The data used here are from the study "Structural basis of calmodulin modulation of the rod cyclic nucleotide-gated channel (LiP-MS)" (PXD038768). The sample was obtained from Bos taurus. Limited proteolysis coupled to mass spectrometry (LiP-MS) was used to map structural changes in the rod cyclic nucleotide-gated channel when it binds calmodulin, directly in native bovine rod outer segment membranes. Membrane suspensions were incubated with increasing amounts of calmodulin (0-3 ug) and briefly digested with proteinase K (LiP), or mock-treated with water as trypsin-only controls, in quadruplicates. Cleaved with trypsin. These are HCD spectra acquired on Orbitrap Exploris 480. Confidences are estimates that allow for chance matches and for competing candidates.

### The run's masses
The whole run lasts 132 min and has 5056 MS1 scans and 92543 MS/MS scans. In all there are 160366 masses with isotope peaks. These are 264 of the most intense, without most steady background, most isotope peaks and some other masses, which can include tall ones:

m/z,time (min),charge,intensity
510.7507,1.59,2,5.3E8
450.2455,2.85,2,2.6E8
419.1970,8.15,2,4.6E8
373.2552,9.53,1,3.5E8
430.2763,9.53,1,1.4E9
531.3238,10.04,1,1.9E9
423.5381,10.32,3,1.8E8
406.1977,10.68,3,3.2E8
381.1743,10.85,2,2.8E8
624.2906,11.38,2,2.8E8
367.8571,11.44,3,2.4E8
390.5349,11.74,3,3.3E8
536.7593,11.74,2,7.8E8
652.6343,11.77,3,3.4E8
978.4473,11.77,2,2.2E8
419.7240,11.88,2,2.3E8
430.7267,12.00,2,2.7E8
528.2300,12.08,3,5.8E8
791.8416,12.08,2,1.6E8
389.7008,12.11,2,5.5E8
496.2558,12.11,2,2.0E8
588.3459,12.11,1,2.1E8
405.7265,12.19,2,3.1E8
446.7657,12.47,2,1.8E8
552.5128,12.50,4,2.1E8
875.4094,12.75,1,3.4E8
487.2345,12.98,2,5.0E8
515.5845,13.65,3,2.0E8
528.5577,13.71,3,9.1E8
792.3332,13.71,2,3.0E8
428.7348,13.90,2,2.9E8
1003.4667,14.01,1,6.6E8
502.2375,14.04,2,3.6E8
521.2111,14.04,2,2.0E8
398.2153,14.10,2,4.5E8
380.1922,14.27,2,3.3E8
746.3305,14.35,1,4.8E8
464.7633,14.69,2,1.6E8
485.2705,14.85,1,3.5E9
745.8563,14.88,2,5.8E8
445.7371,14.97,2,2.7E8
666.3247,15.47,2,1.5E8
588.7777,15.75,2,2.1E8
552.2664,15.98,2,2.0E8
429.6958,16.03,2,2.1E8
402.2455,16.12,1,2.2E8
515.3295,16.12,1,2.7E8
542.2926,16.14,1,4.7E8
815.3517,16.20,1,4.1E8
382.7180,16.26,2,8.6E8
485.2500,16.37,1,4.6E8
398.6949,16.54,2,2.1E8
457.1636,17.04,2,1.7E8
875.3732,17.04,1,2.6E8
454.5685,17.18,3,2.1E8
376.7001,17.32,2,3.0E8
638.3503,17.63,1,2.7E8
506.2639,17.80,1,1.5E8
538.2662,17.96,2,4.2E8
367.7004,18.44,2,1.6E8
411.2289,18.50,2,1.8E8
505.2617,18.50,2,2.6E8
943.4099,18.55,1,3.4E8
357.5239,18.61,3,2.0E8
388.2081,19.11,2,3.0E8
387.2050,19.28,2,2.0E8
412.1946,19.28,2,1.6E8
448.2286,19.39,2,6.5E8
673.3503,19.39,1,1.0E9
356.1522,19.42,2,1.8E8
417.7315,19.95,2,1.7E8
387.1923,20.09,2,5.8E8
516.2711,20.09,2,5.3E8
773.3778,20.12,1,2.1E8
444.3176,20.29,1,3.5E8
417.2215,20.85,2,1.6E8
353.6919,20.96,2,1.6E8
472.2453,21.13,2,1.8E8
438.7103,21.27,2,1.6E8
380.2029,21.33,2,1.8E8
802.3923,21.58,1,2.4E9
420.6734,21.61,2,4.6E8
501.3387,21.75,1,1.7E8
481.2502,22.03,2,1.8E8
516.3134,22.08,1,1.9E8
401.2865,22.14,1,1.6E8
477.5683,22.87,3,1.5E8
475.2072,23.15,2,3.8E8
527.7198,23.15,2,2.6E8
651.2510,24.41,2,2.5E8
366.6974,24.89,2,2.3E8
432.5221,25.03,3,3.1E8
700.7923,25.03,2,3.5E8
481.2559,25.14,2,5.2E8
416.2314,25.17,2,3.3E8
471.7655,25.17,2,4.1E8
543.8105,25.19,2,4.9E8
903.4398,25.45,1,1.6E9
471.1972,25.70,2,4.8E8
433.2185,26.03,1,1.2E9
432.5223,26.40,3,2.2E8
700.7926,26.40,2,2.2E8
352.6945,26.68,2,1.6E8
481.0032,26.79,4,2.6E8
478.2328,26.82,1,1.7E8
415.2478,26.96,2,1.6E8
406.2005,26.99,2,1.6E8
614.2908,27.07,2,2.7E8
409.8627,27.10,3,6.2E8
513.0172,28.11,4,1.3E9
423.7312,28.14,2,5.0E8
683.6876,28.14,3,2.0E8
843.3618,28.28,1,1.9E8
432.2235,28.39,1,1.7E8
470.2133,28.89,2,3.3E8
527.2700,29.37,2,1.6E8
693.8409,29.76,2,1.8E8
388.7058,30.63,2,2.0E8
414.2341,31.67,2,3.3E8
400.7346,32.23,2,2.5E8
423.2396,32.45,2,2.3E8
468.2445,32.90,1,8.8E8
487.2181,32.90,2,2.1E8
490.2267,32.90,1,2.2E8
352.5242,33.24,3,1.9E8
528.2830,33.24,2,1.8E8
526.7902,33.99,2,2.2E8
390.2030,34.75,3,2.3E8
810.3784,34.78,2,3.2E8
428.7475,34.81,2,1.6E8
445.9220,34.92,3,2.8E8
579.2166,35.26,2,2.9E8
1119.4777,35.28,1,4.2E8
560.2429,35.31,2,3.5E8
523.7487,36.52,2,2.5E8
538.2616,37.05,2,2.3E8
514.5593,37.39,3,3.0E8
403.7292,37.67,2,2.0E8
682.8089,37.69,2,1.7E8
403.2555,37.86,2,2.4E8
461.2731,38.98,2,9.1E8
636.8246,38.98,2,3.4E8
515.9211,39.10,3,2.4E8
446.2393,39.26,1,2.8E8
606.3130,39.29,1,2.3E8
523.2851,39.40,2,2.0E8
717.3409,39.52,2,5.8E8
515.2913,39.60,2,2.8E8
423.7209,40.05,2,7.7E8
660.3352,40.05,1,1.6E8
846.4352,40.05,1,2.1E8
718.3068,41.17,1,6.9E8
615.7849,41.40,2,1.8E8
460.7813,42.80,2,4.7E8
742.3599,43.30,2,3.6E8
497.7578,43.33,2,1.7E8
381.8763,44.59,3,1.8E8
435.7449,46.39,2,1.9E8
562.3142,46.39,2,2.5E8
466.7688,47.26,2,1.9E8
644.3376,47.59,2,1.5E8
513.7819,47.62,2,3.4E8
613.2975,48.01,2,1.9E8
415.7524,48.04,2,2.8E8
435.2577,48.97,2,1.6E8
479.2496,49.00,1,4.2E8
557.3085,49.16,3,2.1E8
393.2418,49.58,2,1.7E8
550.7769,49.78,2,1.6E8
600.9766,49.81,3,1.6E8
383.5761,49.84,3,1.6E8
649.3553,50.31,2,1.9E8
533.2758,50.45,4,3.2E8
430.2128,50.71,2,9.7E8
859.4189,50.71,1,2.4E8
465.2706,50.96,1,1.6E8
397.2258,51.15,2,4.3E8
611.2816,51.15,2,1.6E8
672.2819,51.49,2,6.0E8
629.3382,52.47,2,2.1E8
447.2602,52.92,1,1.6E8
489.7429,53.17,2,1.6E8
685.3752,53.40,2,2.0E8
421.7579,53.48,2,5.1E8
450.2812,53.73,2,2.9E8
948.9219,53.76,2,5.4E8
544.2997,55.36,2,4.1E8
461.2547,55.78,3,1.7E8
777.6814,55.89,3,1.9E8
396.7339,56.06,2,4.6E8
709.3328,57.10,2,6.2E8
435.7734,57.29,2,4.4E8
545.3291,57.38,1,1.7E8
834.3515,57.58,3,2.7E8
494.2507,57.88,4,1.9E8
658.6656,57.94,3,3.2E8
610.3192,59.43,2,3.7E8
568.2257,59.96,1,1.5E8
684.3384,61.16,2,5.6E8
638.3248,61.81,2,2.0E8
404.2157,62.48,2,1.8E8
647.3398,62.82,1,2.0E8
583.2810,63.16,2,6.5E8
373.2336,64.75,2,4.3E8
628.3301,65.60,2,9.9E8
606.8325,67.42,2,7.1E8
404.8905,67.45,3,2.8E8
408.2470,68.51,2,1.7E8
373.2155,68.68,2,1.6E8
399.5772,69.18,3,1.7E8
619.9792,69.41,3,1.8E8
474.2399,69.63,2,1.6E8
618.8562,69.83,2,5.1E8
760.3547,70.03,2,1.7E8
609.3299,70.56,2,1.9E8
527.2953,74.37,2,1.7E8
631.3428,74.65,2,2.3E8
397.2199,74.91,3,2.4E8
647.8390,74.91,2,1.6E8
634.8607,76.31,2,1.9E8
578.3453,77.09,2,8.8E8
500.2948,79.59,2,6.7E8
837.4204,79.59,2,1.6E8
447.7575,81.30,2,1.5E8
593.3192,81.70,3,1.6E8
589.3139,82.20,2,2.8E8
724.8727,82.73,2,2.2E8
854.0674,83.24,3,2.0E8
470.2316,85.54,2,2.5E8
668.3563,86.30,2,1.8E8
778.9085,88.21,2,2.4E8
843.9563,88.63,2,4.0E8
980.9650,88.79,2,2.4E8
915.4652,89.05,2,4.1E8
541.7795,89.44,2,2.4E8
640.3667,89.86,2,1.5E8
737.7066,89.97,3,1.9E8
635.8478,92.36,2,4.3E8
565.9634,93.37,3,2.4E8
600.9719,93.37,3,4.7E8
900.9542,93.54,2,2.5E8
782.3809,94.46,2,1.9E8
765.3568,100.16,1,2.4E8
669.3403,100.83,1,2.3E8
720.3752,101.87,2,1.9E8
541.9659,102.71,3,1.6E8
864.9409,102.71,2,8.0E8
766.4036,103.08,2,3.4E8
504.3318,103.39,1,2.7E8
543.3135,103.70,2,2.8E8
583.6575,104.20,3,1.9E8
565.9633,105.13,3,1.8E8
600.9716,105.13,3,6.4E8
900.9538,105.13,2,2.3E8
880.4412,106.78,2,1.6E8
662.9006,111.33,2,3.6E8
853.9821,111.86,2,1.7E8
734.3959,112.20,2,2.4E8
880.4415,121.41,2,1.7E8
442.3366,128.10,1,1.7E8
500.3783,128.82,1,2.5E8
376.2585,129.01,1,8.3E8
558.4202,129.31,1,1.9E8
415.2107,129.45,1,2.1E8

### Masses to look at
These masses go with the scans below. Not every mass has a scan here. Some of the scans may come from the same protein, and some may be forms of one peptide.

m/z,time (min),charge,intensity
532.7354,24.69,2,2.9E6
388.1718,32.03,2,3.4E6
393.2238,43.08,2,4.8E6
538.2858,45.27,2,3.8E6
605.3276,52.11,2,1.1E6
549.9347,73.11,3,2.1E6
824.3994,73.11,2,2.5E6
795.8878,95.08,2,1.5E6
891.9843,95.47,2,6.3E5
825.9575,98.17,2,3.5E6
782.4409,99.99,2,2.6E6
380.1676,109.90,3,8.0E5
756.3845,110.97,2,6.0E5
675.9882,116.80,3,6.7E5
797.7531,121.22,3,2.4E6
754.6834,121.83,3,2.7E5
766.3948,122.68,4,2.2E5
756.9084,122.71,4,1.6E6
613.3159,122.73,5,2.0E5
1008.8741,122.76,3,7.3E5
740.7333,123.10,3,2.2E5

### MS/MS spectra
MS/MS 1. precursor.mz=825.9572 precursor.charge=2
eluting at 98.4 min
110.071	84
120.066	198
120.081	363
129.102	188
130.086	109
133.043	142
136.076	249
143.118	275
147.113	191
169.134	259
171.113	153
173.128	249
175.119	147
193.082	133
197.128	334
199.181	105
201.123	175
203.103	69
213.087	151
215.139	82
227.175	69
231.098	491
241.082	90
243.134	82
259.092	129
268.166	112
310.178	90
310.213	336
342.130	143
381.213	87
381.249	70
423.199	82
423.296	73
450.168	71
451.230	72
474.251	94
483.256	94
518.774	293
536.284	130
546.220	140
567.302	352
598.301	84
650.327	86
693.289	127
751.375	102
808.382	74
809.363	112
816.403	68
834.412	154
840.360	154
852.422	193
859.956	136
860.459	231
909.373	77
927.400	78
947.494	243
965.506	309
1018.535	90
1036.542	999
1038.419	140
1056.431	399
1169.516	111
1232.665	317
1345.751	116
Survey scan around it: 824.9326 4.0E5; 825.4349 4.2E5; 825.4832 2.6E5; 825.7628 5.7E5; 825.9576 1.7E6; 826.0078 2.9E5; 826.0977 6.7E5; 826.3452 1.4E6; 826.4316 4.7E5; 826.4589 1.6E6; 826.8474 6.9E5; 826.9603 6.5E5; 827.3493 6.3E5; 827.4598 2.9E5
Peak annotations:
| m/z | ion |
|---|---|
| 110.071 | immonium H |
| 143.118 | a_2 |
| 171.113 | b_2 |
| 193.082 | y_2 |
| 268.166 | int APV |
| 310.213 | int PVL |
| 381.249 | int IAPV |
| 423.199 | b_4 |
| 423.296 | int PVLI |
| 474.251 | b_9-H2O++ |
| 483.256 | b_9++ |
| 518.774 | b_10++ |
| 536.284 | b_5 |
| 567.302 | b_11++ |
| 650.327 | b_6 |
| 751.375 | b_7 |
| 834.412 | b_8-H2O |
| 852.422 | b_8 |
| 947.494 | b_9-H2O |
| 965.506 | b_9 |
| 1018.535 | b_10-H2O |
| 1036.542 | b_10 |
| 1232.665 | b_12 |
| 1345.751 | b_13 |
Best hit: AVDHINTTIAPVLISS (confidence 99%)

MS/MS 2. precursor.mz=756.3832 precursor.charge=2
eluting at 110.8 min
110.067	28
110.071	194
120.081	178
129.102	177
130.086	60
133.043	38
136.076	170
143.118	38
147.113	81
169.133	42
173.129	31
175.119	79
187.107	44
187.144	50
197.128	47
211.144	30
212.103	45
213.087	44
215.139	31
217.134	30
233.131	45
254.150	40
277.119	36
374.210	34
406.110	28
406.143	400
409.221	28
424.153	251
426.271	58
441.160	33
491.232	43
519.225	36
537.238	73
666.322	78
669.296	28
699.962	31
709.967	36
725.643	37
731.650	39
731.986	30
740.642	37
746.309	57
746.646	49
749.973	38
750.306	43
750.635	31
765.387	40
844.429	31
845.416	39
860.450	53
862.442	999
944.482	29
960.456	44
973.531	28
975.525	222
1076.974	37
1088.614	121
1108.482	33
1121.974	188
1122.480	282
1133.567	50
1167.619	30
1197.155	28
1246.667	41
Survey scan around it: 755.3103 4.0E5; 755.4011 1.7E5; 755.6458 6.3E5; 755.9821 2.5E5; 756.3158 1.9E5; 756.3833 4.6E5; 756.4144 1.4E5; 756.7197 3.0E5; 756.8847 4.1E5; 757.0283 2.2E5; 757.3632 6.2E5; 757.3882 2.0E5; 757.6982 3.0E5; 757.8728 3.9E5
Peak annotations:
| m/z | ion |
|---|---|
| 120.081 | immonium F |
| 169.133 | int PV-CO |
| 175.119 | y_1 |
| 197.128 | int PV |
| 211.144 | int LP |
| 254.150 | int PVG |
| 277.119 | b_2 |
| 374.210 | int M(ox)IL |
| 406.143 | b_3-H2O |
| 409.221 | y_3 |
| 424.153 | b_3 |
| 519.225 | b_4-H2O |
| 537.238 | b_4 |
| 666.322 | y_6 |
| 765.387 | y_7 |
| 844.429 | y_8-H2O |
| 845.416 | y_8-NH3 |
| 862.442 | y_8 |
| 975.525 | y_9 |
| 1088.614 | y_10 |
Best hit: EFM(ox)ILPVGAESFR (confidence 99%)

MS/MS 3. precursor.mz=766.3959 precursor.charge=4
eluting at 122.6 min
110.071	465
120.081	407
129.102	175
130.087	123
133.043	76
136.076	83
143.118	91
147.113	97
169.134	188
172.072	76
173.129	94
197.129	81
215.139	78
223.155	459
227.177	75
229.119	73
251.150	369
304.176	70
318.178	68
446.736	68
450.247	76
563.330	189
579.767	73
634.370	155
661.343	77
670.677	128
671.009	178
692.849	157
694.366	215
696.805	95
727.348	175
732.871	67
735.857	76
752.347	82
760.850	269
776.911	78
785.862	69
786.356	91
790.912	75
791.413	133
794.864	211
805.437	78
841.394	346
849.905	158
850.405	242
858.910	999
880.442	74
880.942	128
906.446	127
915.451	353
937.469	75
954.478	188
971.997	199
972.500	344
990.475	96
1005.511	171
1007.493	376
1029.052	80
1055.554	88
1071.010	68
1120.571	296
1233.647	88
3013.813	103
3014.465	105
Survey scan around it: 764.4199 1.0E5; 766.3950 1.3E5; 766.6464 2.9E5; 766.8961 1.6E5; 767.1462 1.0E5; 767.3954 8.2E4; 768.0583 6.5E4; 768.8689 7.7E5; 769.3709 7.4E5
Peak annotations: nothing assigned
Best hit: no reliable match

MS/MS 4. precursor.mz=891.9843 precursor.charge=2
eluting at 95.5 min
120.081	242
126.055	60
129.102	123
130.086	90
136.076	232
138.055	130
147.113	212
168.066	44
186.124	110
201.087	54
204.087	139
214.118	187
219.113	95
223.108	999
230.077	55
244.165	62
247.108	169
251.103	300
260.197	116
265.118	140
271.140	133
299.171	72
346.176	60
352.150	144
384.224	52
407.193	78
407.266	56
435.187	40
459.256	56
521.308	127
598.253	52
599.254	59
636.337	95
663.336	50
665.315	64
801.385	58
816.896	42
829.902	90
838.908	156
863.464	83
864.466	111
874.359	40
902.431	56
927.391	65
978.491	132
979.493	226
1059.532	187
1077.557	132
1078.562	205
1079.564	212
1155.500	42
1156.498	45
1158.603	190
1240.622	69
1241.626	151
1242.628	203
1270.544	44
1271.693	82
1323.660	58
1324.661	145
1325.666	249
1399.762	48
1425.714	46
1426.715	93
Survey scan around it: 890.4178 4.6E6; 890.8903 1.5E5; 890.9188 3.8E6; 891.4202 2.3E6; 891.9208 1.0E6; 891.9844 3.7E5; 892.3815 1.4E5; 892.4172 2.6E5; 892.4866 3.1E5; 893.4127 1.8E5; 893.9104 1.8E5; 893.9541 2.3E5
Peak annotations:
| m/z | ion |
|---|---|
| 129.102 | y_1-H2O |
| 130.086 | y_1-NH3 |
| 147.113 | y_1 |
| 186.124 | a_2 |
| 214.118 | b_2 |
| 244.165 | y_2 |
| 271.140 | b_3 |
| 384.224 | b_4 |
| 459.256 | y_4 |
| 1059.532 | y_10 |
| 1158.603 | y_11 |
| 1271.693 | y_12 |
Best hit: NVGIQIVGDDLTVTNPK (confidence 99%)

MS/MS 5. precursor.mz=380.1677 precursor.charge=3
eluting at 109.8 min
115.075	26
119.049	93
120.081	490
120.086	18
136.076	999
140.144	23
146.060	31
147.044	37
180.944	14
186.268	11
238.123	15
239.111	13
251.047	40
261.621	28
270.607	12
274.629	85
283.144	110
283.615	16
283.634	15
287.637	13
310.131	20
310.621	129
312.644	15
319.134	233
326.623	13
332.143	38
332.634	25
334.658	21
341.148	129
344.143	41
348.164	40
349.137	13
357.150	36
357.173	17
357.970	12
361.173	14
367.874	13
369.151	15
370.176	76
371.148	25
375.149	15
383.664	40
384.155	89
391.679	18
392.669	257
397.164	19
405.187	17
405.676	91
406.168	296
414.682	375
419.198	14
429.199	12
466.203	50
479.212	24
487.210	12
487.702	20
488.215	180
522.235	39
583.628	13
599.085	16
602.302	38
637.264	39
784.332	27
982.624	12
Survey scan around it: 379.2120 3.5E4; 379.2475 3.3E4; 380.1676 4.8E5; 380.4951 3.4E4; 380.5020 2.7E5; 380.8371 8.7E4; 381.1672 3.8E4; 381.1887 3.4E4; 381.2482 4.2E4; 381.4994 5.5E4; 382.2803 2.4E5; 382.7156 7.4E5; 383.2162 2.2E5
Peak annotations: nothing assigned
Best hit: no peptide assigned

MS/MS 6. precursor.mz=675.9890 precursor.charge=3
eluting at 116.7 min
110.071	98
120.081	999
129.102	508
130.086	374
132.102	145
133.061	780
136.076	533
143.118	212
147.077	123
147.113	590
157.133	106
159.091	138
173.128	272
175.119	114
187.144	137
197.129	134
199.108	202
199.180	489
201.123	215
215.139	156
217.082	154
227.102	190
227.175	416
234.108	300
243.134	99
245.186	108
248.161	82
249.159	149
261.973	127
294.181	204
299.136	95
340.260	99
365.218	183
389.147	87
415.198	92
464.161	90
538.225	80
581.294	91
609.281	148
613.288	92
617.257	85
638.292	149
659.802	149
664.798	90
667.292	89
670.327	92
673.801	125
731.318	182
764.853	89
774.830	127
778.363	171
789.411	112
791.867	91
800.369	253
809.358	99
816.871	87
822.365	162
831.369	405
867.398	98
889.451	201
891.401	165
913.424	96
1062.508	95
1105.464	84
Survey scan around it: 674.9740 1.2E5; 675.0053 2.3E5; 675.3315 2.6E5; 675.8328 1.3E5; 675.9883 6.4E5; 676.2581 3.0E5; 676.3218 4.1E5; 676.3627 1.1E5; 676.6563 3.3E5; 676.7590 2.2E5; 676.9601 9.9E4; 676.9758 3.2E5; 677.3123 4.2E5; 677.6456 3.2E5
Peak annotations:
| m/z | ion |
|---|---|
| 120.081 | immonium F |
| 129.102 | y_1-H2O |
| 130.086 | y_1-NH3 |
| 147.113 | y_1 |
| 159.091 | immonium W |
| 173.128 | a_2 |
| 201.123 | b_2 |
| 294.181 | y_2 |
| 365.218 | y_3 |
| 581.294 | y_5 |
| 609.281 | y_16+++ |
| 638.292 | y_17+++ |
| 800.369 | y_14++ |
| 913.424 | y_16++ |
Best hit: LSPEPWTPETGLVTDAFK and a calcium ion in place of two protons (+37.947 Da), position not fixed by the fragments (confidence 40%)

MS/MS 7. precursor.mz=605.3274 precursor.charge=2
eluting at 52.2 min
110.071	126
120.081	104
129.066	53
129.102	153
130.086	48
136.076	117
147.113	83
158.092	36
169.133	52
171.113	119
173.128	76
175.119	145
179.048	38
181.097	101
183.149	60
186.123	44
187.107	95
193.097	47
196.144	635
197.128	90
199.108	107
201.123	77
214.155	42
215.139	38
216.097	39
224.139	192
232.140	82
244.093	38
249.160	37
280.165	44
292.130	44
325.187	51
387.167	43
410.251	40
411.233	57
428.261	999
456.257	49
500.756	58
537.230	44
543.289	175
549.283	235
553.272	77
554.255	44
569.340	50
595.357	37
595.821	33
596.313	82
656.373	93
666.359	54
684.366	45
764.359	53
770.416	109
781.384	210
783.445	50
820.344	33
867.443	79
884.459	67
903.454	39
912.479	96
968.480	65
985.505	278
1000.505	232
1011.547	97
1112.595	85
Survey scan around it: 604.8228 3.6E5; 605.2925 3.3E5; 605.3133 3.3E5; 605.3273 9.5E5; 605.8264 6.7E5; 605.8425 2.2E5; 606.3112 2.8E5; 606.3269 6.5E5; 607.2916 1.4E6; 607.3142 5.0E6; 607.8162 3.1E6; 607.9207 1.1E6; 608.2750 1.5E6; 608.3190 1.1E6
Peak annotations:
| m/z | ion |
|---|---|
| 110.071 | immonium H |
| 129.102 | y_1-H2O |
| 130.086 | y_1-NH3 |
| 147.113 | y_1 |
| 171.113 | a_2 |
| 181.097 | b_2-H2O |
| 199.108 | b_2 |
| 201.123 | y_2-NH3 |
| 280.165 | b_3-H2O |
| 456.257 | y_4 |
| 569.340 | y_5 |
| 666.359 | y_6-H2O |
| 684.366 | y_6 |
| 912.479 | y_8 |
| 1011.547 | y_9 |
| 1112.595 | y_10 |
Best hit: PTVEVDLHTAK (confidence 99%)

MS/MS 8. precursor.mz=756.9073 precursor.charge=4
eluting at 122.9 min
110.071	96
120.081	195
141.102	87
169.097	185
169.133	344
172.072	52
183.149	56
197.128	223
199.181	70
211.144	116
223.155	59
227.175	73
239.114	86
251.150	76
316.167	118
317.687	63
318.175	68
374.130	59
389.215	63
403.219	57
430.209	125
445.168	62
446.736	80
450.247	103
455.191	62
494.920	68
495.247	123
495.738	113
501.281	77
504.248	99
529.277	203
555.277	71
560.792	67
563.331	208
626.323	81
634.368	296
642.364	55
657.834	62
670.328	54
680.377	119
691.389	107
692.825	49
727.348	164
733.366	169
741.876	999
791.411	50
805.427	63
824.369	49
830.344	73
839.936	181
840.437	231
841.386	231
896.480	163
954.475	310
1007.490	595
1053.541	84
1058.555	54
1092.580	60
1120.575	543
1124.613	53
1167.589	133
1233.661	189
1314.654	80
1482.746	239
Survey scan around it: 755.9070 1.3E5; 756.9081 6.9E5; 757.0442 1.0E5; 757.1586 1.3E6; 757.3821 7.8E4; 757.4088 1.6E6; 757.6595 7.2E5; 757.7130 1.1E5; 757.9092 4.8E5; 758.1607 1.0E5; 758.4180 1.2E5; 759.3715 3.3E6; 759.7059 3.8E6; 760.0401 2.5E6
Peak annotations:
| m/z | ion |
|---|---|
| 110.071 | immonium H |
| 120.081 | immonium F |
| 141.102 | int PA-CO |
| 169.097 | int PA |
| 169.133 | int PV-CO |
| 172.072 | int GN |
| 183.149 | int LP-CO |
| 197.128 | int PV |
| 199.181 | int LI-CO |
| 211.144 | int LP |
| 223.155 | a_2 |
| 227.175 | int LI |
| 251.150 | b_2 |
| 316.167 | int PAF |
| 317.687 | b_6++ |
| 318.175 | y_3 |
| 374.130 | int GNSD |
| 389.215 | y_4 |
| 403.219 | b_8++ |
| 430.209 | int PAFN |
| 446.736 | b_9++ |
| 450.247 | b_4 |
| 494.920 | y_15+++ |
| 495.247 | b_10-H2O++ |
| 495.738 | b_10-NH3++ |
| 504.248 | b_10++ |
| 529.277 | int PAFNV |
| 560.792 | b_11++ |
| 563.331 | b_5 |
| 634.368 | b_6 |
| 642.364 | int PAFNVI |
| 657.834 | y_13++ |
| 670.328 | y_7 |
| 691.389 | b_7 |
| 727.348 | y_8 |
| 733.366 | y_15-NH3++ |
| 741.876 | y_15++ |
| 791.411 | y_16++ |
| 805.427 | b_8 |
| 824.369 | y_9-NH3 |
| 839.936 | y_17++ |
| 840.437 | y_17++ iso1 |
| 841.386 | y_9 |
| 896.480 | y_18++ |
| 954.475 | y_10 |
| 1007.490 | b_10 |
| 1053.541 | y_11 |
| 1058.555 | y_21-NH3++ |
| 1092.580 | a_11 |
| 1120.575 | b_11 |
| 1167.589 | y_12 |
| 1233.661 | b_12 |
| 1314.654 | y_13 |
| 1482.746 | y_15 |
Best hit: HIAQLAGNSDLILPVPAFNVINGGSHAGNK (confidence 99%)

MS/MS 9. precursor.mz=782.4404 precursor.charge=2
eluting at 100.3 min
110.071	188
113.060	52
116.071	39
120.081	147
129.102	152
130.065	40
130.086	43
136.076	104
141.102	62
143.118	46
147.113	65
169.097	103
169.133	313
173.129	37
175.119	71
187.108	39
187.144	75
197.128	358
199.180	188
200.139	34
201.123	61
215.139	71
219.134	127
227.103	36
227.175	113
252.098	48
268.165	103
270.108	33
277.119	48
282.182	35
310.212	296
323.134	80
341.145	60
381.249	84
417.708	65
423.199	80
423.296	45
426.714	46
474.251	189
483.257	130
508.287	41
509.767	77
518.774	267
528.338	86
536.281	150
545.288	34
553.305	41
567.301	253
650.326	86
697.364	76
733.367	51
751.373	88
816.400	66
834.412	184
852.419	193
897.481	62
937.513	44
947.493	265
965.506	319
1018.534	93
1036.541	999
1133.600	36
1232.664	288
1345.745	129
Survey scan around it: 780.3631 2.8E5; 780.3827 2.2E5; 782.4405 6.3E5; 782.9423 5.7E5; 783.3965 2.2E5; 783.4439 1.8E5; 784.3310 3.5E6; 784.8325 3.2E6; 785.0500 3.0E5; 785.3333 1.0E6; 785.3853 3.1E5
Compared with scan 1, this peptide measures about 87.03 Da lighter. Recurring here: that scan's b_8, b_9, b_9++, b_10, b_10++, b_11++, b_12 and b_13.
Peak annotations:
| m/z | ion |
|---|---|
| 110.071 | immonium H |
| 141.102 | int AP-CO |
| 143.118 | a_2 |
| 169.097 | int AP |
| 169.133 | int PV-CO |
| 187.144 | int TI-CO |
| 197.128 | int PV |
| 199.180 | int LI-CO |
| 201.123 | y_2-H2O |
| 215.139 | int TI |
| 219.134 | y_2 |
| 227.175 | int LI |
| 268.165 | int APV |
| 282.182 | int IAP |
| 310.212 | int PVL |
| 381.249 | int IAPV |
| 417.708 | b_8-H2O++ |
| 423.199 | b_4 |
| 423.296 | int PVLI |
| 426.714 | b_8++ |
| 474.251 | b_9-H2O++ |
| 483.257 | b_9++ |
| 508.287 | a_5 |
| 509.767 | b_10-H2O++ |
| 518.774 | b_10++ |
| 528.338 | y_5 |
| 536.281 | b_5 |
| 567.301 | b_11++ |
| 650.326 | b_6 |
| 733.367 | b_7-H2O |
| 751.373 | b_7 |
| 834.412 | b_8-H2O |
| 852.419 | b_8 |
| 937.513 | a_9 |
| 947.493 | b_9-H2O |
| 965.506 | b_9 |
| 1018.534 | b_10-H2O |
| 1036.541 | b_10 |
| 1133.600 | b_11 |
| 1232.664 | b_12 |
| 1345.745 | b_13 |
Best hit: AVDHINTTIAPVLIS (confidence 99%)

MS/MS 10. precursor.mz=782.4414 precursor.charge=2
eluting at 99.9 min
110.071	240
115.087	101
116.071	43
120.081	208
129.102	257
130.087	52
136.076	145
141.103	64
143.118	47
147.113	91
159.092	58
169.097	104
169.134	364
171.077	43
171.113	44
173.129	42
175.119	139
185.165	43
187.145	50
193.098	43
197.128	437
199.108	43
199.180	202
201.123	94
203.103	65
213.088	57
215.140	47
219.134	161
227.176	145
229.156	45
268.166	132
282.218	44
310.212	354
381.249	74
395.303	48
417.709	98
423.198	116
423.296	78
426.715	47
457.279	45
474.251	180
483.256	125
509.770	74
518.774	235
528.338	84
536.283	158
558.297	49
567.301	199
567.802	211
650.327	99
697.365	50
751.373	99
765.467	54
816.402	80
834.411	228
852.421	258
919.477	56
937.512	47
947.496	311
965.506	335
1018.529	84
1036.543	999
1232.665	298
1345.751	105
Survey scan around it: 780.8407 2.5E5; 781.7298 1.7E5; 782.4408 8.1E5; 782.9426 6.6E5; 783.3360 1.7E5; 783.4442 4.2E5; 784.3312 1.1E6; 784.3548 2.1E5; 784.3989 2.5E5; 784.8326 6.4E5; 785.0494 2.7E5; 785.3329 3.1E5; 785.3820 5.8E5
Same precursor as scan 9 and at about the same time. Shared peaks include scan 9's b_9++, b_10, b_10++, b_11++, b_12, b_13, y_2 and y_5.
Peak annotations:
| m/z | ion |
|---|---|
| 110.071 | immonium H |
| 141.103 | int AP-CO |
| 143.118 | a_2 |
| 169.097 | int AP |
| 169.134 | int PV-CO |
| 171.113 | b_2 |
| 187.145 | int TI-CO |
| 197.128 | int PV |
| 199.180 | int LI-CO |
| 201.123 | y_2-H2O |
| 203.103 | int TT |
| 215.140 | int TI |
| 219.134 | y_2 |
| 227.176 | int LI |
| 268.166 | int APV |
| 310.212 | int PVL |
| 381.249 | int IAPV |
| 417.709 | b_8-H2O++ |
| 423.198 | b_4 |
| 423.296 | int PVLI |
| 426.715 | b_8++ |
| 474.251 | b_9-H2O++ |
| 483.256 | b_9++ |
| 509.770 | b_10-H2O++ |
| 518.774 | b_10++ |
| 528.338 | y_5 |
| 536.283 | b_5 |
| 558.297 | b_11-H2O++ |
| 567.301 | b_11++ |
| 567.802 | b_11++ iso1 |
| 650.327 | b_6 |
| 751.373 | b_7 |
| 834.411 | b_8-H2O |
| 852.421 | b_8 |
| 937.512 | a_9 |
| 947.496 | b_9-H2O |
| 965.506 | b_9 |
| 1018.529 | b_10-H2O |
| 1036.543 | b_10 |
| 1232.665 | b_12 |
| 1345.751 | b_13 |
Best hit: AVDHINTTIAPVLIS (confidence 99%)

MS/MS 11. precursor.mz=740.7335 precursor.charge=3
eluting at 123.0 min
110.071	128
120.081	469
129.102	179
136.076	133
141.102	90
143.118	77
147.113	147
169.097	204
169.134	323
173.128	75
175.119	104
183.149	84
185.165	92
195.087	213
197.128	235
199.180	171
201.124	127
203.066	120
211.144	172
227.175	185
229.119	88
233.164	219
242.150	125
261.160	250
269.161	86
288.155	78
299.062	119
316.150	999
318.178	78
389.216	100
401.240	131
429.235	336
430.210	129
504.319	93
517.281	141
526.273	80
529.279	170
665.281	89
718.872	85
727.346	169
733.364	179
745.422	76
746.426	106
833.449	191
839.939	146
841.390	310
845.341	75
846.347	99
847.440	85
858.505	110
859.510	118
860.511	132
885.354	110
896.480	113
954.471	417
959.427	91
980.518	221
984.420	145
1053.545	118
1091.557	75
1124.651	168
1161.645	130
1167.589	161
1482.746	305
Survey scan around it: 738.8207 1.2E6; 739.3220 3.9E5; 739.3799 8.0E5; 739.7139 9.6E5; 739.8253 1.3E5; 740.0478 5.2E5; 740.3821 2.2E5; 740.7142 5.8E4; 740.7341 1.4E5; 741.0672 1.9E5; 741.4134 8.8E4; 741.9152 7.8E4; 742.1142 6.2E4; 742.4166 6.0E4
Relative to scan 8, this peptide measures about 804.42 Da lighter. Shared peaks include scan 8's y_8, y_9, y_10, y_11, y_12, y_15, y_17++ and y_18++. Shifted by that mass: scan 8's b_10 to 203.066 (b_2 here), b_11 to 316.150 (b_3 here), b_12 to 429.235 (b_4 here).
Peak annotations:
| m/z | ion |
|---|---|
| 110.071 | immonium H |
| 120.081 | immonium F |
| 129.102 | y_1-H2O |
| 141.102 | int PA-CO |
| 147.113 | y_1 |
| 169.097 | int PA |
| 169.134 | int PV-CO |
| 183.149 | int LP-CO |
| 197.128 | int PV |
| 199.180 | int LI-CO |
| 201.124 | int DL-CO |
| 203.066 | b_2 |
| 211.144 | int LP |
| 227.175 | int LI |
| 229.119 | int DL |
| 288.155 | a_3 |
| 316.150 | b_3 |
| 318.178 | y_3 |
| 389.216 | y_4 |
| 401.240 | a_4 |
| 429.235 | b_4 |
| 430.210 | int PAFN |
| 526.273 | y_5 |
| 529.279 | int PAFNV |
| 727.346 | y_8 |
| 733.364 | y_15-NH3++ |
| 839.939 | y_17++ |
| 841.390 | y_9 |
| 896.480 | y_18++ |
| 954.471 | y_10 |
| 980.518 | b_20++ |
| 1053.545 | y_11 |
| 1167.589 | y_12 |
| 1482.746 | y_15 |
Best hit: SDLILPVPAFNVINGGSHAGNK (confidence 99%)

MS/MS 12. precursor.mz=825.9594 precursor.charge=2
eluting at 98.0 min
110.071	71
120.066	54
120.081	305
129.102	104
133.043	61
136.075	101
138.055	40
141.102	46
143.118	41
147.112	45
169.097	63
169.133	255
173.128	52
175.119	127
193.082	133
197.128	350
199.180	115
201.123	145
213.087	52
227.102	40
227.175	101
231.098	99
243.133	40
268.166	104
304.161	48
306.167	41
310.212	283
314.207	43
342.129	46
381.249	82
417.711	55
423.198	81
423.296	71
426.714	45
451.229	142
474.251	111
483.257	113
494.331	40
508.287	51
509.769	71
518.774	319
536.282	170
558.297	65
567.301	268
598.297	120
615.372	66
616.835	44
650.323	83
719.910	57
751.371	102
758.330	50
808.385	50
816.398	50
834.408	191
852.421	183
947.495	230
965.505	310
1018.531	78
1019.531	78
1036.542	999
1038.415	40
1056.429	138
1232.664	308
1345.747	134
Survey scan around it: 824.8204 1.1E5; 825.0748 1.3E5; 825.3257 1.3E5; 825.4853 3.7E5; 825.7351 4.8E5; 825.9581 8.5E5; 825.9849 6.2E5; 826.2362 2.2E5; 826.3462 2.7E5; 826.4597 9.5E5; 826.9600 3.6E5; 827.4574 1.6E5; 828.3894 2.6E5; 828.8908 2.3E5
Same precursor as scan 1 and at about the same time. The peaks in common include that scan's b_9, b_9++, b_10, b_10++, b_11++, b_12, b_13 and y_2.
Peak annotations:
| m/z | ion |
|---|---|
| 110.071 | immonium H |
| 141.102 | int AP-CO |
| 143.118 | a_2 |
| 169.097 | int AP |
| 169.133 | int PV-CO |
| 173.128 | int IS-CO |
| 193.082 | y_2 |
| 197.128 | int PV |
| 199.180 | int LI-CO |
| 201.123 | int IS |
| 227.175 | int LI |
| 268.166 | int APV |
| 306.167 | y_3 |
| 310.212 | int PVL |
| 314.207 | int LIS |
| 381.249 | int IAPV |
| 417.711 | b_8-H2O++ |
| 423.198 | b_4 |
| 423.296 | int PVLI |
| 426.714 | b_8++ |
| 474.251 | b_9-H2O++ |
| 483.257 | b_9++ |
| 508.287 | a_5 |
| 509.769 | b_10-H2O++ |
| 518.774 | b_10++ |
| 536.282 | b_5 |
| 558.297 | b_11-H2O++ |
| 567.301 | b_11++ |
| 615.372 | y_6 |
| 616.835 | b_12++ |
| 650.323 | b_6 |
| 751.371 | b_7 |
| 834.408 | b_8-H2O |
| 852.421 | b_8 |
| 947.495 | b_9-H2O |
| 965.505 | b_9 |
| 1018.531 | b_10-H2O |
| 1019.531 | b_10-H2O iso1 |
| 1036.542 | b_10 |
| 1232.664 | b_12 |
| 1345.747 | b_13 |
Best hit: AVDHINTTIAPVLISS (confidence 99%)

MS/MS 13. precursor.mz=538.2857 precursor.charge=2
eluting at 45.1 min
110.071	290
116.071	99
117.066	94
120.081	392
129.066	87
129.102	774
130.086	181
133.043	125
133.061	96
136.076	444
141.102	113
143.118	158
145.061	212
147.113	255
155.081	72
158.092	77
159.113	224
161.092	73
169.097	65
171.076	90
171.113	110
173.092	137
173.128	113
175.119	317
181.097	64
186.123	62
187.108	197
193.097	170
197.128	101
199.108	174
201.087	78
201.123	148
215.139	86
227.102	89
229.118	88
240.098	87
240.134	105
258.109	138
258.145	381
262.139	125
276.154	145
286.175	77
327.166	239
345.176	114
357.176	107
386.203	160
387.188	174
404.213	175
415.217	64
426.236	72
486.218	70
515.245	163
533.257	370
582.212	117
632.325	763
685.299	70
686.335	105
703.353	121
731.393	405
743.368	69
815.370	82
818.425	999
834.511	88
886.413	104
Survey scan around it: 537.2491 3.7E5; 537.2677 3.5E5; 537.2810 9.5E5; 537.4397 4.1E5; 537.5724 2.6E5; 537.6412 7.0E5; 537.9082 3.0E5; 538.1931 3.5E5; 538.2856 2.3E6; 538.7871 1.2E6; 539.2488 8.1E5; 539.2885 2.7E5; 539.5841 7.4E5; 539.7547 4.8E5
Peak annotations:
| m/z | ion |
|---|---|
| 117.066 | a_2 |
| 129.102 | y_1-H2O |
| 130.086 | y_1-NH3 |
| 143.118 | int GL-CO |
| 145.061 | b_2 |
| 147.113 | y_1 |
| 159.113 | int SV-CO |
| 169.097 | int SV-H2O |
| 171.113 | int GL |
| 173.128 | int LS-CO |
| 187.108 | int SV |
| 201.123 | int LS |
| 229.118 | int VE |
| 240.098 | int EQ-H2O |
| 240.134 | b_3-H2O |
| 258.109 | int EQ |
| 258.145 | b_3 |
| 276.154 | y_2 |
| 286.175 | int SVV |
| 327.166 | b_4-H2O |
| 345.176 | b_4 |
| 357.176 | int VEQ |
| 386.203 | y_3-H2O |
| 387.188 | y_3-NH3 |
| 404.213 | y_3 |
| 415.217 | int SVVE |
| 426.236 | b_5-H2O |
| 486.218 | int VEQE |
| 515.245 | y_4-H2O |
| 533.257 | y_4 |
| 632.325 | y_5 |
| 731.393 | y_6 |
| 818.425 | y_7 |
Best hit: SGLSVVEQEK (confidence 99%)

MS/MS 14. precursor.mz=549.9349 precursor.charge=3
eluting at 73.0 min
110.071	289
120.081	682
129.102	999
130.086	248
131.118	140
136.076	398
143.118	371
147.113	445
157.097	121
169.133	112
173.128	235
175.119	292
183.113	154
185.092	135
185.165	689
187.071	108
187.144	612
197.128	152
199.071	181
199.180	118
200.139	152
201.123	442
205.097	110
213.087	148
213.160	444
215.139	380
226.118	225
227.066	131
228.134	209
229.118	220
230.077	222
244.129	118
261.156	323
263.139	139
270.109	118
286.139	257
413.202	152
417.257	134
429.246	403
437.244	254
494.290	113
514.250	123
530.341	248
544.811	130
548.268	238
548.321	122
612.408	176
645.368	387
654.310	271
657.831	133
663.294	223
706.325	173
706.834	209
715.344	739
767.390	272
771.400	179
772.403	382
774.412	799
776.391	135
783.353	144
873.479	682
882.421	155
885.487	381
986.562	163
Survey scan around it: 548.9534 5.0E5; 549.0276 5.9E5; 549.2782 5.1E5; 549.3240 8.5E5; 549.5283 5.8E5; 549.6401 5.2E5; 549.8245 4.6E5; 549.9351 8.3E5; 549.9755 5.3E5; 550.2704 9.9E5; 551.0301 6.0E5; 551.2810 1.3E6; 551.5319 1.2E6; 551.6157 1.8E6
Peak annotations:
| m/z | ion |
|---|---|
| 129.102 | y_1-H2O |
| 130.086 | y_1-NH3 |
| 143.118 | a_1 |
| 147.113 | y_1 |
| 244.129 | y_2-NH3 |
| 261.156 | y_2 |
| 286.139 | b_2 |
| 548.268 | y_5 |
| 663.294 | y_6 |
Best hit: (cam)-LDNLMLDLDGTENK (confidence 20%) / LDNLM(cam)LDLDGTENK (confidence 5%) / LDNLMLD(cam)LDGTENK (confidence 5%)
Same sequence; the site is what is uncertain.

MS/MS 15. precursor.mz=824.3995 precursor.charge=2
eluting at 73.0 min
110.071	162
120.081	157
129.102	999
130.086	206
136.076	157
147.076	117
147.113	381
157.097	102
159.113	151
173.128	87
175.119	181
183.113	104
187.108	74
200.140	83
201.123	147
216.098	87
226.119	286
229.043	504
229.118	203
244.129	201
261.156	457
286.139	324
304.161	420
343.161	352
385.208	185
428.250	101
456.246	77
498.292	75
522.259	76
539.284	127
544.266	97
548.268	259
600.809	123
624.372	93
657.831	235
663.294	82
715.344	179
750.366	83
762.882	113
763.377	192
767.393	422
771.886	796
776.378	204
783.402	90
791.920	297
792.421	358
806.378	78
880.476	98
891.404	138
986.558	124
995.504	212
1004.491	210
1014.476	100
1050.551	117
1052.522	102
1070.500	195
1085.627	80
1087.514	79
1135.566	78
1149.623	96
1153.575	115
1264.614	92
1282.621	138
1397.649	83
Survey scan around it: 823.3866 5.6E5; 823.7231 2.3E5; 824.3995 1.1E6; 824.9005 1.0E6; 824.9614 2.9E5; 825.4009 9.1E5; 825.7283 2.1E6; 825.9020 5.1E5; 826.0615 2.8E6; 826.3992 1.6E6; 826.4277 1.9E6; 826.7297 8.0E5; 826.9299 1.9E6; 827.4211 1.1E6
Peak annotations: nothing assigned
Best hit: no reliable match

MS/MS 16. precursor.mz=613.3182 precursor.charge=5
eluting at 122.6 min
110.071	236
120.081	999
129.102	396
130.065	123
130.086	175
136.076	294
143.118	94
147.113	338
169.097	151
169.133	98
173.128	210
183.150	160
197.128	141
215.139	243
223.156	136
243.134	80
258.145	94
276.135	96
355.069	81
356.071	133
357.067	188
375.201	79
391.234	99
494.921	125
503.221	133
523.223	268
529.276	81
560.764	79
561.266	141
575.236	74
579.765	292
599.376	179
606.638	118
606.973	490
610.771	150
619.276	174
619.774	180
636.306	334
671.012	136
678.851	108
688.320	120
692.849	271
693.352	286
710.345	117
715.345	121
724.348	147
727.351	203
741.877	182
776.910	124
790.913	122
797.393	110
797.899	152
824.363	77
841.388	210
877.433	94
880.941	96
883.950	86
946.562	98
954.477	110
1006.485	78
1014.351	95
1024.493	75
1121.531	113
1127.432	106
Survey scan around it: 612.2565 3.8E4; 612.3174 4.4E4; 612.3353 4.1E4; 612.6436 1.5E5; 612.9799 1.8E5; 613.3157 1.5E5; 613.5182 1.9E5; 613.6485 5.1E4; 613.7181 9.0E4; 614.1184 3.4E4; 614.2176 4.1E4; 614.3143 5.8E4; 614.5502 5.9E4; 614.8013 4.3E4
Peak annotations:
| m/z | ion |
|---|---|
| 110.071 | immonium H |
| 120.081 | immonium F |
| 129.102 | y_1-H2O |
| 130.086 | y_1-NH3 |
| 147.113 | y_1 |
| 169.097 | int PA |
| 169.133 | int PV-CO |
| 197.128 | int PV |
| 223.156 | a_2 |
| 494.921 | y_15+++ |
| 523.223 | b_10++ |
| 529.276 | int PAFNV |
| 579.765 | b_11++ |
| 636.306 | b_12++ |
| 692.849 | b_13++ |
| 693.352 | y_14++ |
| 727.351 | y_8 |
| 741.877 | y_15++ |
| 790.913 | b_15++ |
| 824.363 | y_9-NH3 |
| 841.388 | y_9 |
| 954.477 | y_10 |
Best hit: HIAQLAGNSDLILPVPAFNVINGGSHAGNK, carrying a potassium ion in place of a proton (+37.956 Da) at an undetermined site (confidence 40%)

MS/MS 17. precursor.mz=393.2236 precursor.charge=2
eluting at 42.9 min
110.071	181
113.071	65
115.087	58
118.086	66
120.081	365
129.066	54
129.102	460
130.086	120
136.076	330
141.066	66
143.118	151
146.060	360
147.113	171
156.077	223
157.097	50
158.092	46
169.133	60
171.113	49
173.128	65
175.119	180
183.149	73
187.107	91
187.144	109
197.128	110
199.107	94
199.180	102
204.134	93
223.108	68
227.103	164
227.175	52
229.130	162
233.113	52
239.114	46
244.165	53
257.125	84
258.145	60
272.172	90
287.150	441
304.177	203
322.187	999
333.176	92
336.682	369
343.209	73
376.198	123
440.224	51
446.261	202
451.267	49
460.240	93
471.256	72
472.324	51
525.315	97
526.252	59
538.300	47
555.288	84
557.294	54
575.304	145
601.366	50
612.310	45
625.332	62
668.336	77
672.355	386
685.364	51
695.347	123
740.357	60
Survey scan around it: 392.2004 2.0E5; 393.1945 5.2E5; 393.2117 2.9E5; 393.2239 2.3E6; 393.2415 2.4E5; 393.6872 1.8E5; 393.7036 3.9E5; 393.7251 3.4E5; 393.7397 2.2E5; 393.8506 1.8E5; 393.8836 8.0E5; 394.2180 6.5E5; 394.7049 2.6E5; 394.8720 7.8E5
Peak annotations:
| m/z | ion |
|---|---|
| 129.102 | y_1-H2O |
| 130.086 | y_1-NH3 |
| 147.113 | y_1 |
| 183.149 | a_2 |
| 258.145 | y_2-H2O |
| 333.176 | y_3 |
| 336.682 | y_6++ |
| 446.261 | y_4 |
| 557.294 | y_5-H2O |
| 575.304 | y_5 |
| 672.355 | y_6 |
Best hit: IPELGEK (confidence 98%)

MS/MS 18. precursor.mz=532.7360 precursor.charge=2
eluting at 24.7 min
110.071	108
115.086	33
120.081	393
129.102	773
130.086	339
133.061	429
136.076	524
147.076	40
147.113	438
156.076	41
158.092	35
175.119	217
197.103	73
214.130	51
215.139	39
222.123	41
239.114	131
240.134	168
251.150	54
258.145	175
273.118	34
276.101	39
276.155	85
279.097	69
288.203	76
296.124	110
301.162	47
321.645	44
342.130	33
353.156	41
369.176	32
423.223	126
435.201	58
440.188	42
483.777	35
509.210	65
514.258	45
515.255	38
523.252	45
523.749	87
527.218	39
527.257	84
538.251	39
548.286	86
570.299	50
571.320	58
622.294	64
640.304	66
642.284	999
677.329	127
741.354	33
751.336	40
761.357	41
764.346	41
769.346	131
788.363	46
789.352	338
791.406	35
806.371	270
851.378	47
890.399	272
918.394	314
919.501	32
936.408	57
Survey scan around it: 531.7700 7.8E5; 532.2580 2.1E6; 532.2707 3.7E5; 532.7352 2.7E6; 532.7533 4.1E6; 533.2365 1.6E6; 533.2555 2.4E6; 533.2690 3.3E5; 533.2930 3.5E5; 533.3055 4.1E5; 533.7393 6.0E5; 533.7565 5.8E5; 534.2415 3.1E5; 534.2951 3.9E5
Peak annotations:
| m/z | ion |
|---|---|
| 110.071 | immonium H |
| 133.061 | y_1 |
| 136.076 | immonium Y |
| 239.114 | b_2 |
| 279.097 | y_2-NH3 |
| 296.124 | y_2 |
| 353.156 | b_3 |
| 440.188 | b_4 |
| 509.210 | b_5-H2O |
| 527.218 | b_5 |
| 538.251 | y_4 |
| 622.294 | b_6-H2O |
| 640.304 | b_6 |
| 741.354 | a_7 |
| 751.336 | b_7-H2O |
| 769.346 | b_7 |
Best hit: THNSSLEYN (confidence 99%)

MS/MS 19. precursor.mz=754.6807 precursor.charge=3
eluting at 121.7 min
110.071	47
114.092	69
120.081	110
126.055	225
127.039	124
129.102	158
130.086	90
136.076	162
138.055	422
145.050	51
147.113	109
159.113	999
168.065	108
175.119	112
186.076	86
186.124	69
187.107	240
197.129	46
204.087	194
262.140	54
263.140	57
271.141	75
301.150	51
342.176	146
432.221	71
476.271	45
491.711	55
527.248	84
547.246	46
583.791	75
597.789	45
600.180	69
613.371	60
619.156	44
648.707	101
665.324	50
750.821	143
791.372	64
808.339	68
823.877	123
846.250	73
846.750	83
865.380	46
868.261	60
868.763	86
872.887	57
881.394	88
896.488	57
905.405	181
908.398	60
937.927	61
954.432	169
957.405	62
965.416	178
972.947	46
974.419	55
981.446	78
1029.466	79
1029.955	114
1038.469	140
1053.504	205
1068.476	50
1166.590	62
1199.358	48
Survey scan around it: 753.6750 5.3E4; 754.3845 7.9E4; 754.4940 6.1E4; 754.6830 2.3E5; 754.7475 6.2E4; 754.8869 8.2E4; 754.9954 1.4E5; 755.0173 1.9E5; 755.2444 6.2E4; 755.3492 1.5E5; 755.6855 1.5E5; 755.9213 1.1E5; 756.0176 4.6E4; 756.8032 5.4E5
Peak annotations:
| m/z | ion |
|---|---|
| 129.102 | y_1-H2O |
| 130.086 | y_1-NH3 |
| 136.076 | immonium Y |
| 147.113 | y_1 |
| 159.113 | a_2 |
| 187.107 | b_2 |
| 262.140 | y_2 |
| 301.150 | b_3 |
| 476.271 | y_4 |
| 881.394 | y_16++ |
| 905.405 | y_8 |
| 937.927 | y_17++ |
| 981.446 | y_18++ |
| 1029.466 | y_19-H2O++ |
| 1029.955 | y_19-NH3++ |
| 1038.469 | y_19++ |
| 1068.476 | y_9 |
Best hit: SVNSLDGLASVLYPGC(cam)DTLDK with a calcium ion in place of two protons (+37.947 Da); the site is not settled (confidence 90%)

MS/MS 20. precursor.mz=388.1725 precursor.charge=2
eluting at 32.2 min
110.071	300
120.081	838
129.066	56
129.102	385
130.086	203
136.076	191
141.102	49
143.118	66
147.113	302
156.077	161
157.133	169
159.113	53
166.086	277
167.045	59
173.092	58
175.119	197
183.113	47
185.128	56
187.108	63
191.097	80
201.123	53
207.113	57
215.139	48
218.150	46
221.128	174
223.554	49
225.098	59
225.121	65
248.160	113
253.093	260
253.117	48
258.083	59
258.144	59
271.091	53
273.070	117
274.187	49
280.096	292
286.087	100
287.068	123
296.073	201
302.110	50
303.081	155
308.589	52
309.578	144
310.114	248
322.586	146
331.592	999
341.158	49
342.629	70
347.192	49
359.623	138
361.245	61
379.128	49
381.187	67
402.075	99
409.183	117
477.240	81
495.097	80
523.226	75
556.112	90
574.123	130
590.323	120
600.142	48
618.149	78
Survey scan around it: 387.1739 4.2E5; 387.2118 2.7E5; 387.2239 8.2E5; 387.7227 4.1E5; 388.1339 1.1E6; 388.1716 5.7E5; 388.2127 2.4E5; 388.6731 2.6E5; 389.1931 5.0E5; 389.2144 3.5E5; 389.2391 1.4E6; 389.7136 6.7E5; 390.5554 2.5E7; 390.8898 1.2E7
Peak annotations:
| m/z | ion |
|---|---|
| 110.071 | immonium H |
| 120.081 | immonium F |
| 166.086 | y_1 |
| 225.098 | a_2 |
| 253.093 | b_2 |
| 253.117 | y_2 |
| 310.114 | b_3 |
| 381.187 | a_4 |
| 409.183 | b_4 |
| 523.226 | b_5 |
Best hit: DHGVNSF (confidence 60%)

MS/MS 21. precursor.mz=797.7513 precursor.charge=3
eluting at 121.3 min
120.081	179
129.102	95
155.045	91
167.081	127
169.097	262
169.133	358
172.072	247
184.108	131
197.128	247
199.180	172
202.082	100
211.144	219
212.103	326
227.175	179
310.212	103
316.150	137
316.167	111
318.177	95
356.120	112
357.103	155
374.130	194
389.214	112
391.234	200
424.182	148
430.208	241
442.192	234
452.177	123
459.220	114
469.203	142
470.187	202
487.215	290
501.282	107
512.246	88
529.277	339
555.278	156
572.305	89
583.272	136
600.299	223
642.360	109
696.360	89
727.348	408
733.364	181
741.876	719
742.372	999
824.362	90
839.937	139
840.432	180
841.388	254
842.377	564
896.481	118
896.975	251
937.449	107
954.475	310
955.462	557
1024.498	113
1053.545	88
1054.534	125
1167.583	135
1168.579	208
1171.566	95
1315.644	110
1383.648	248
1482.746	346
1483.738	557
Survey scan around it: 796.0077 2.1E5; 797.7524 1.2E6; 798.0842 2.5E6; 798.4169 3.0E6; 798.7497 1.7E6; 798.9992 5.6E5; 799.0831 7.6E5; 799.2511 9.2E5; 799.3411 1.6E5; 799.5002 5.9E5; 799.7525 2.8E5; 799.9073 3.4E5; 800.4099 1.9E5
Compared with scan 11, the neutral mass is about 171.05 Da heavier. Recurring here: scan 11's y_8, y_9, y_10, y_11, y_12, y_15, y_17++ and y_18++. Shifted by that mass: that scan's b_3 to 487.215 (b_5 here), b_4 to 600.299 (b_6 here).
Peak annotations:
| m/z | ion |
|---|---|
| 120.081 | immonium F |
| 129.102 | y_1-H2O |
| 155.045 | b_2-NH3 |
| 172.072 | b_2 |
| 202.082 | int GGS |
| 310.212 | int LPV |
| 316.150 | int SDL |
| 316.167 | int PAF |
| 318.177 | y_3 |
| 356.120 | b_4-H2O |
| 357.103 | b_4-NH3 |
| 374.130 | b_4 |
| 389.214 | y_4 |
| 430.208 | int PAFN |
| 459.220 | a_5 |
| 469.203 | b_5-H2O |
| 470.187 | b_5-NH3 |
| 487.215 | b_5 |
| 529.277 | int PAFNV |
| 572.305 | a_6 |
| 583.272 | b_6-NH3 |
| 600.299 | b_6 |
| 642.360 | int PAFNVI |
| 696.360 | b_7-NH3 |
| 727.348 | y_8 |
| 733.364 | y_15-NH3++ |
| 741.876 | y_15++ |
| 742.372 | y_15++ iso1 |
| 824.362 | y_9-NH3 |
| 839.937 | y_17++ |
| 840.432 | y_17++ iso1 |
| 841.388 | y_9 |
| 896.481 | y_18++ |
| 896.975 | y_18++ iso1 |
| 937.449 | y_10-NH3 |
| 954.475 | y_10 |
| 1053.545 | y_11 |
| 1167.583 | y_12 |
| 1482.746 | y_15 |
| 1483.738 | y_15 iso1 |
Best hit: GNSDLILPVPAFNVINGGSHAGNK (confidence 99%)

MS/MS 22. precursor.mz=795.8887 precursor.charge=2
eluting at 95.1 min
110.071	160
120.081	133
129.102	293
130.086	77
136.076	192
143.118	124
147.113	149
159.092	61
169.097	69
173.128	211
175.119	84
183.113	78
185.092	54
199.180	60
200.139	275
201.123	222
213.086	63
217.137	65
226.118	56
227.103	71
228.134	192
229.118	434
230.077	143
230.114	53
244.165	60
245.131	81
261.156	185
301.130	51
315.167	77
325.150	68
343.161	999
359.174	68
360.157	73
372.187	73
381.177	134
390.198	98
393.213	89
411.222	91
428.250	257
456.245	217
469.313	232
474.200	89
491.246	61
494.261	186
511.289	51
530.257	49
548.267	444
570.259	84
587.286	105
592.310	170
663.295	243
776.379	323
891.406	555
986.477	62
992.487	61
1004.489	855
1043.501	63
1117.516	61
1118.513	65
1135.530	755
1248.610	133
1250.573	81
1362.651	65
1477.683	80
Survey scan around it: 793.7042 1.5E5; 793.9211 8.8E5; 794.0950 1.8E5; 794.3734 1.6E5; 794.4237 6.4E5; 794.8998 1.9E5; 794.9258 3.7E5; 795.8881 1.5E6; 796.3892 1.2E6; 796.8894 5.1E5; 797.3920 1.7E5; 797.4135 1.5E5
Peak annotations:
| m/z | ion |
|---|---|
| 129.102 | y_1-H2O |
| 130.086 | y_1-NH3 |
| 147.113 | y_1 |
| 200.139 | int NL-CO |
| 201.123 | a_2 |
| 217.137 | int LM-CO |
| 228.134 | int NL |
| 229.118 | b_2 |
| 230.077 | int DN |
| 245.131 | int LM |
| 261.156 | y_2 |
| 315.167 | a_3 |
| 325.150 | b_3-H2O |
| 343.161 | b_3 |
| 359.174 | int NLM |
| 360.157 | int MLD |
| 372.187 | y_3-H2O |
| 390.198 | y_3 |
| 428.250 | a_4 |
| 456.245 | b_4 |
| 474.200 | int DNLM |
| 491.246 | y_4 |
| 530.257 | y_5-H2O |
| 548.267 | y_5 |
| 570.259 | b_5-NH3 |
| 587.286 | b_5 |
| 663.295 | y_6 |
| 776.379 | y_7 |
| 891.406 | y_8 |
| 986.477 | y_9-H2O |
| 1004.489 | y_9 |
| 1043.501 | b_9 |
| 1117.516 | y_10-H2O |
| 1118.513 | y_10-NH3 |
| 1135.530 | y_10 |
| 1248.610 | y_11 |
| 1362.651 | y_12 |
| 1477.683 | y_13 |
Best hit: LDNLMLDLDGTENK (confidence 99%)

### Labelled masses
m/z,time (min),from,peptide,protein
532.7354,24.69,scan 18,THNSSLEYN,DPYSL2
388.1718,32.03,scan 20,DHGVNSF (uncertain),"DPYSL2, if the peptide is right"
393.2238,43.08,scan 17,IPELGEK,ACSL3
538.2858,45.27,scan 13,SGLSVVEQEK,ENO2
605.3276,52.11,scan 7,PTVEVDLHTAK,ENO2
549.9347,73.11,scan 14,(cam)-LDNLMLDLDGTENK (only a guess),"ENO2, if the peptide is right"
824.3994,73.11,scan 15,unlabelled,-
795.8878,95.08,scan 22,LDNLMLDLDGTENK,ENO2
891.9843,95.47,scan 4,NVGIQIVGDDLTVTNPK,ENO2
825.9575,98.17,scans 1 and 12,AVDHINTTIAPVLISS,ENO2
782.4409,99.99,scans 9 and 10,AVDHINTTIAPVLIS,ENO2
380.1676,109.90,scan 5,unlabelled,-
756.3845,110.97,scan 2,EFM(ox)ILPVGAESFR,ENO2
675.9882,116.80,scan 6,LSPEPWTPETGLVTDAFK with a calcium ion in place of two protons (+37.947 Da); the site is not settled (only a guess),"ACSL3, if the peptide is right"
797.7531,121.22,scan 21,GNSDLILPVPAFNVINGGSHAGNK,ENO2
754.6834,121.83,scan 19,SVNSLDGLASVLYPGC(cam)DTLDK + a calcium ion in place of two protons (+37.947 Da) (site open),ACSL3
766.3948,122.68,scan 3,unlabelled,-
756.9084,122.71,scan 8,HIAQLAGNSDLILPVPAFNVINGGSHAGNK,ENO2
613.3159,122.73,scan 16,"HIAQLAGNSDLILPVPAFNVINGGSHAGNK, carrying a potassium ion in place of a proton (+37.956 Da) at an undetermined site (only a guess)","ENO2, if the peptide is right"
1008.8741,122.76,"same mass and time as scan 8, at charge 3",HIAQLAGNSDLILPVPAFNVINGGSHAGNK,ENO2
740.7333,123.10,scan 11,SDLILPVPAFNVINGGSHAGNK,ENO2

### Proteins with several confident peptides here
- Scans 1, 2, 4, 7, 8, 9, 10, 11, 12, 13, 21 and 22: 10 peptides of phosphopyruvate hydratase (ENO2, A6QR19). These scans cover residues 18-28, 65-103, 133-162, 167-179 and 310-326 of its 434 residues. Scans 14 and 16 may belong here too.
- Scans 17 and 19: 2 peptides of long-chain-fatty-acid--CoA ligase (ACSL3, F1MEX9). These scans cover residues 70-90 and 315-321 of its 720 residues. Scan 6 may belong here too.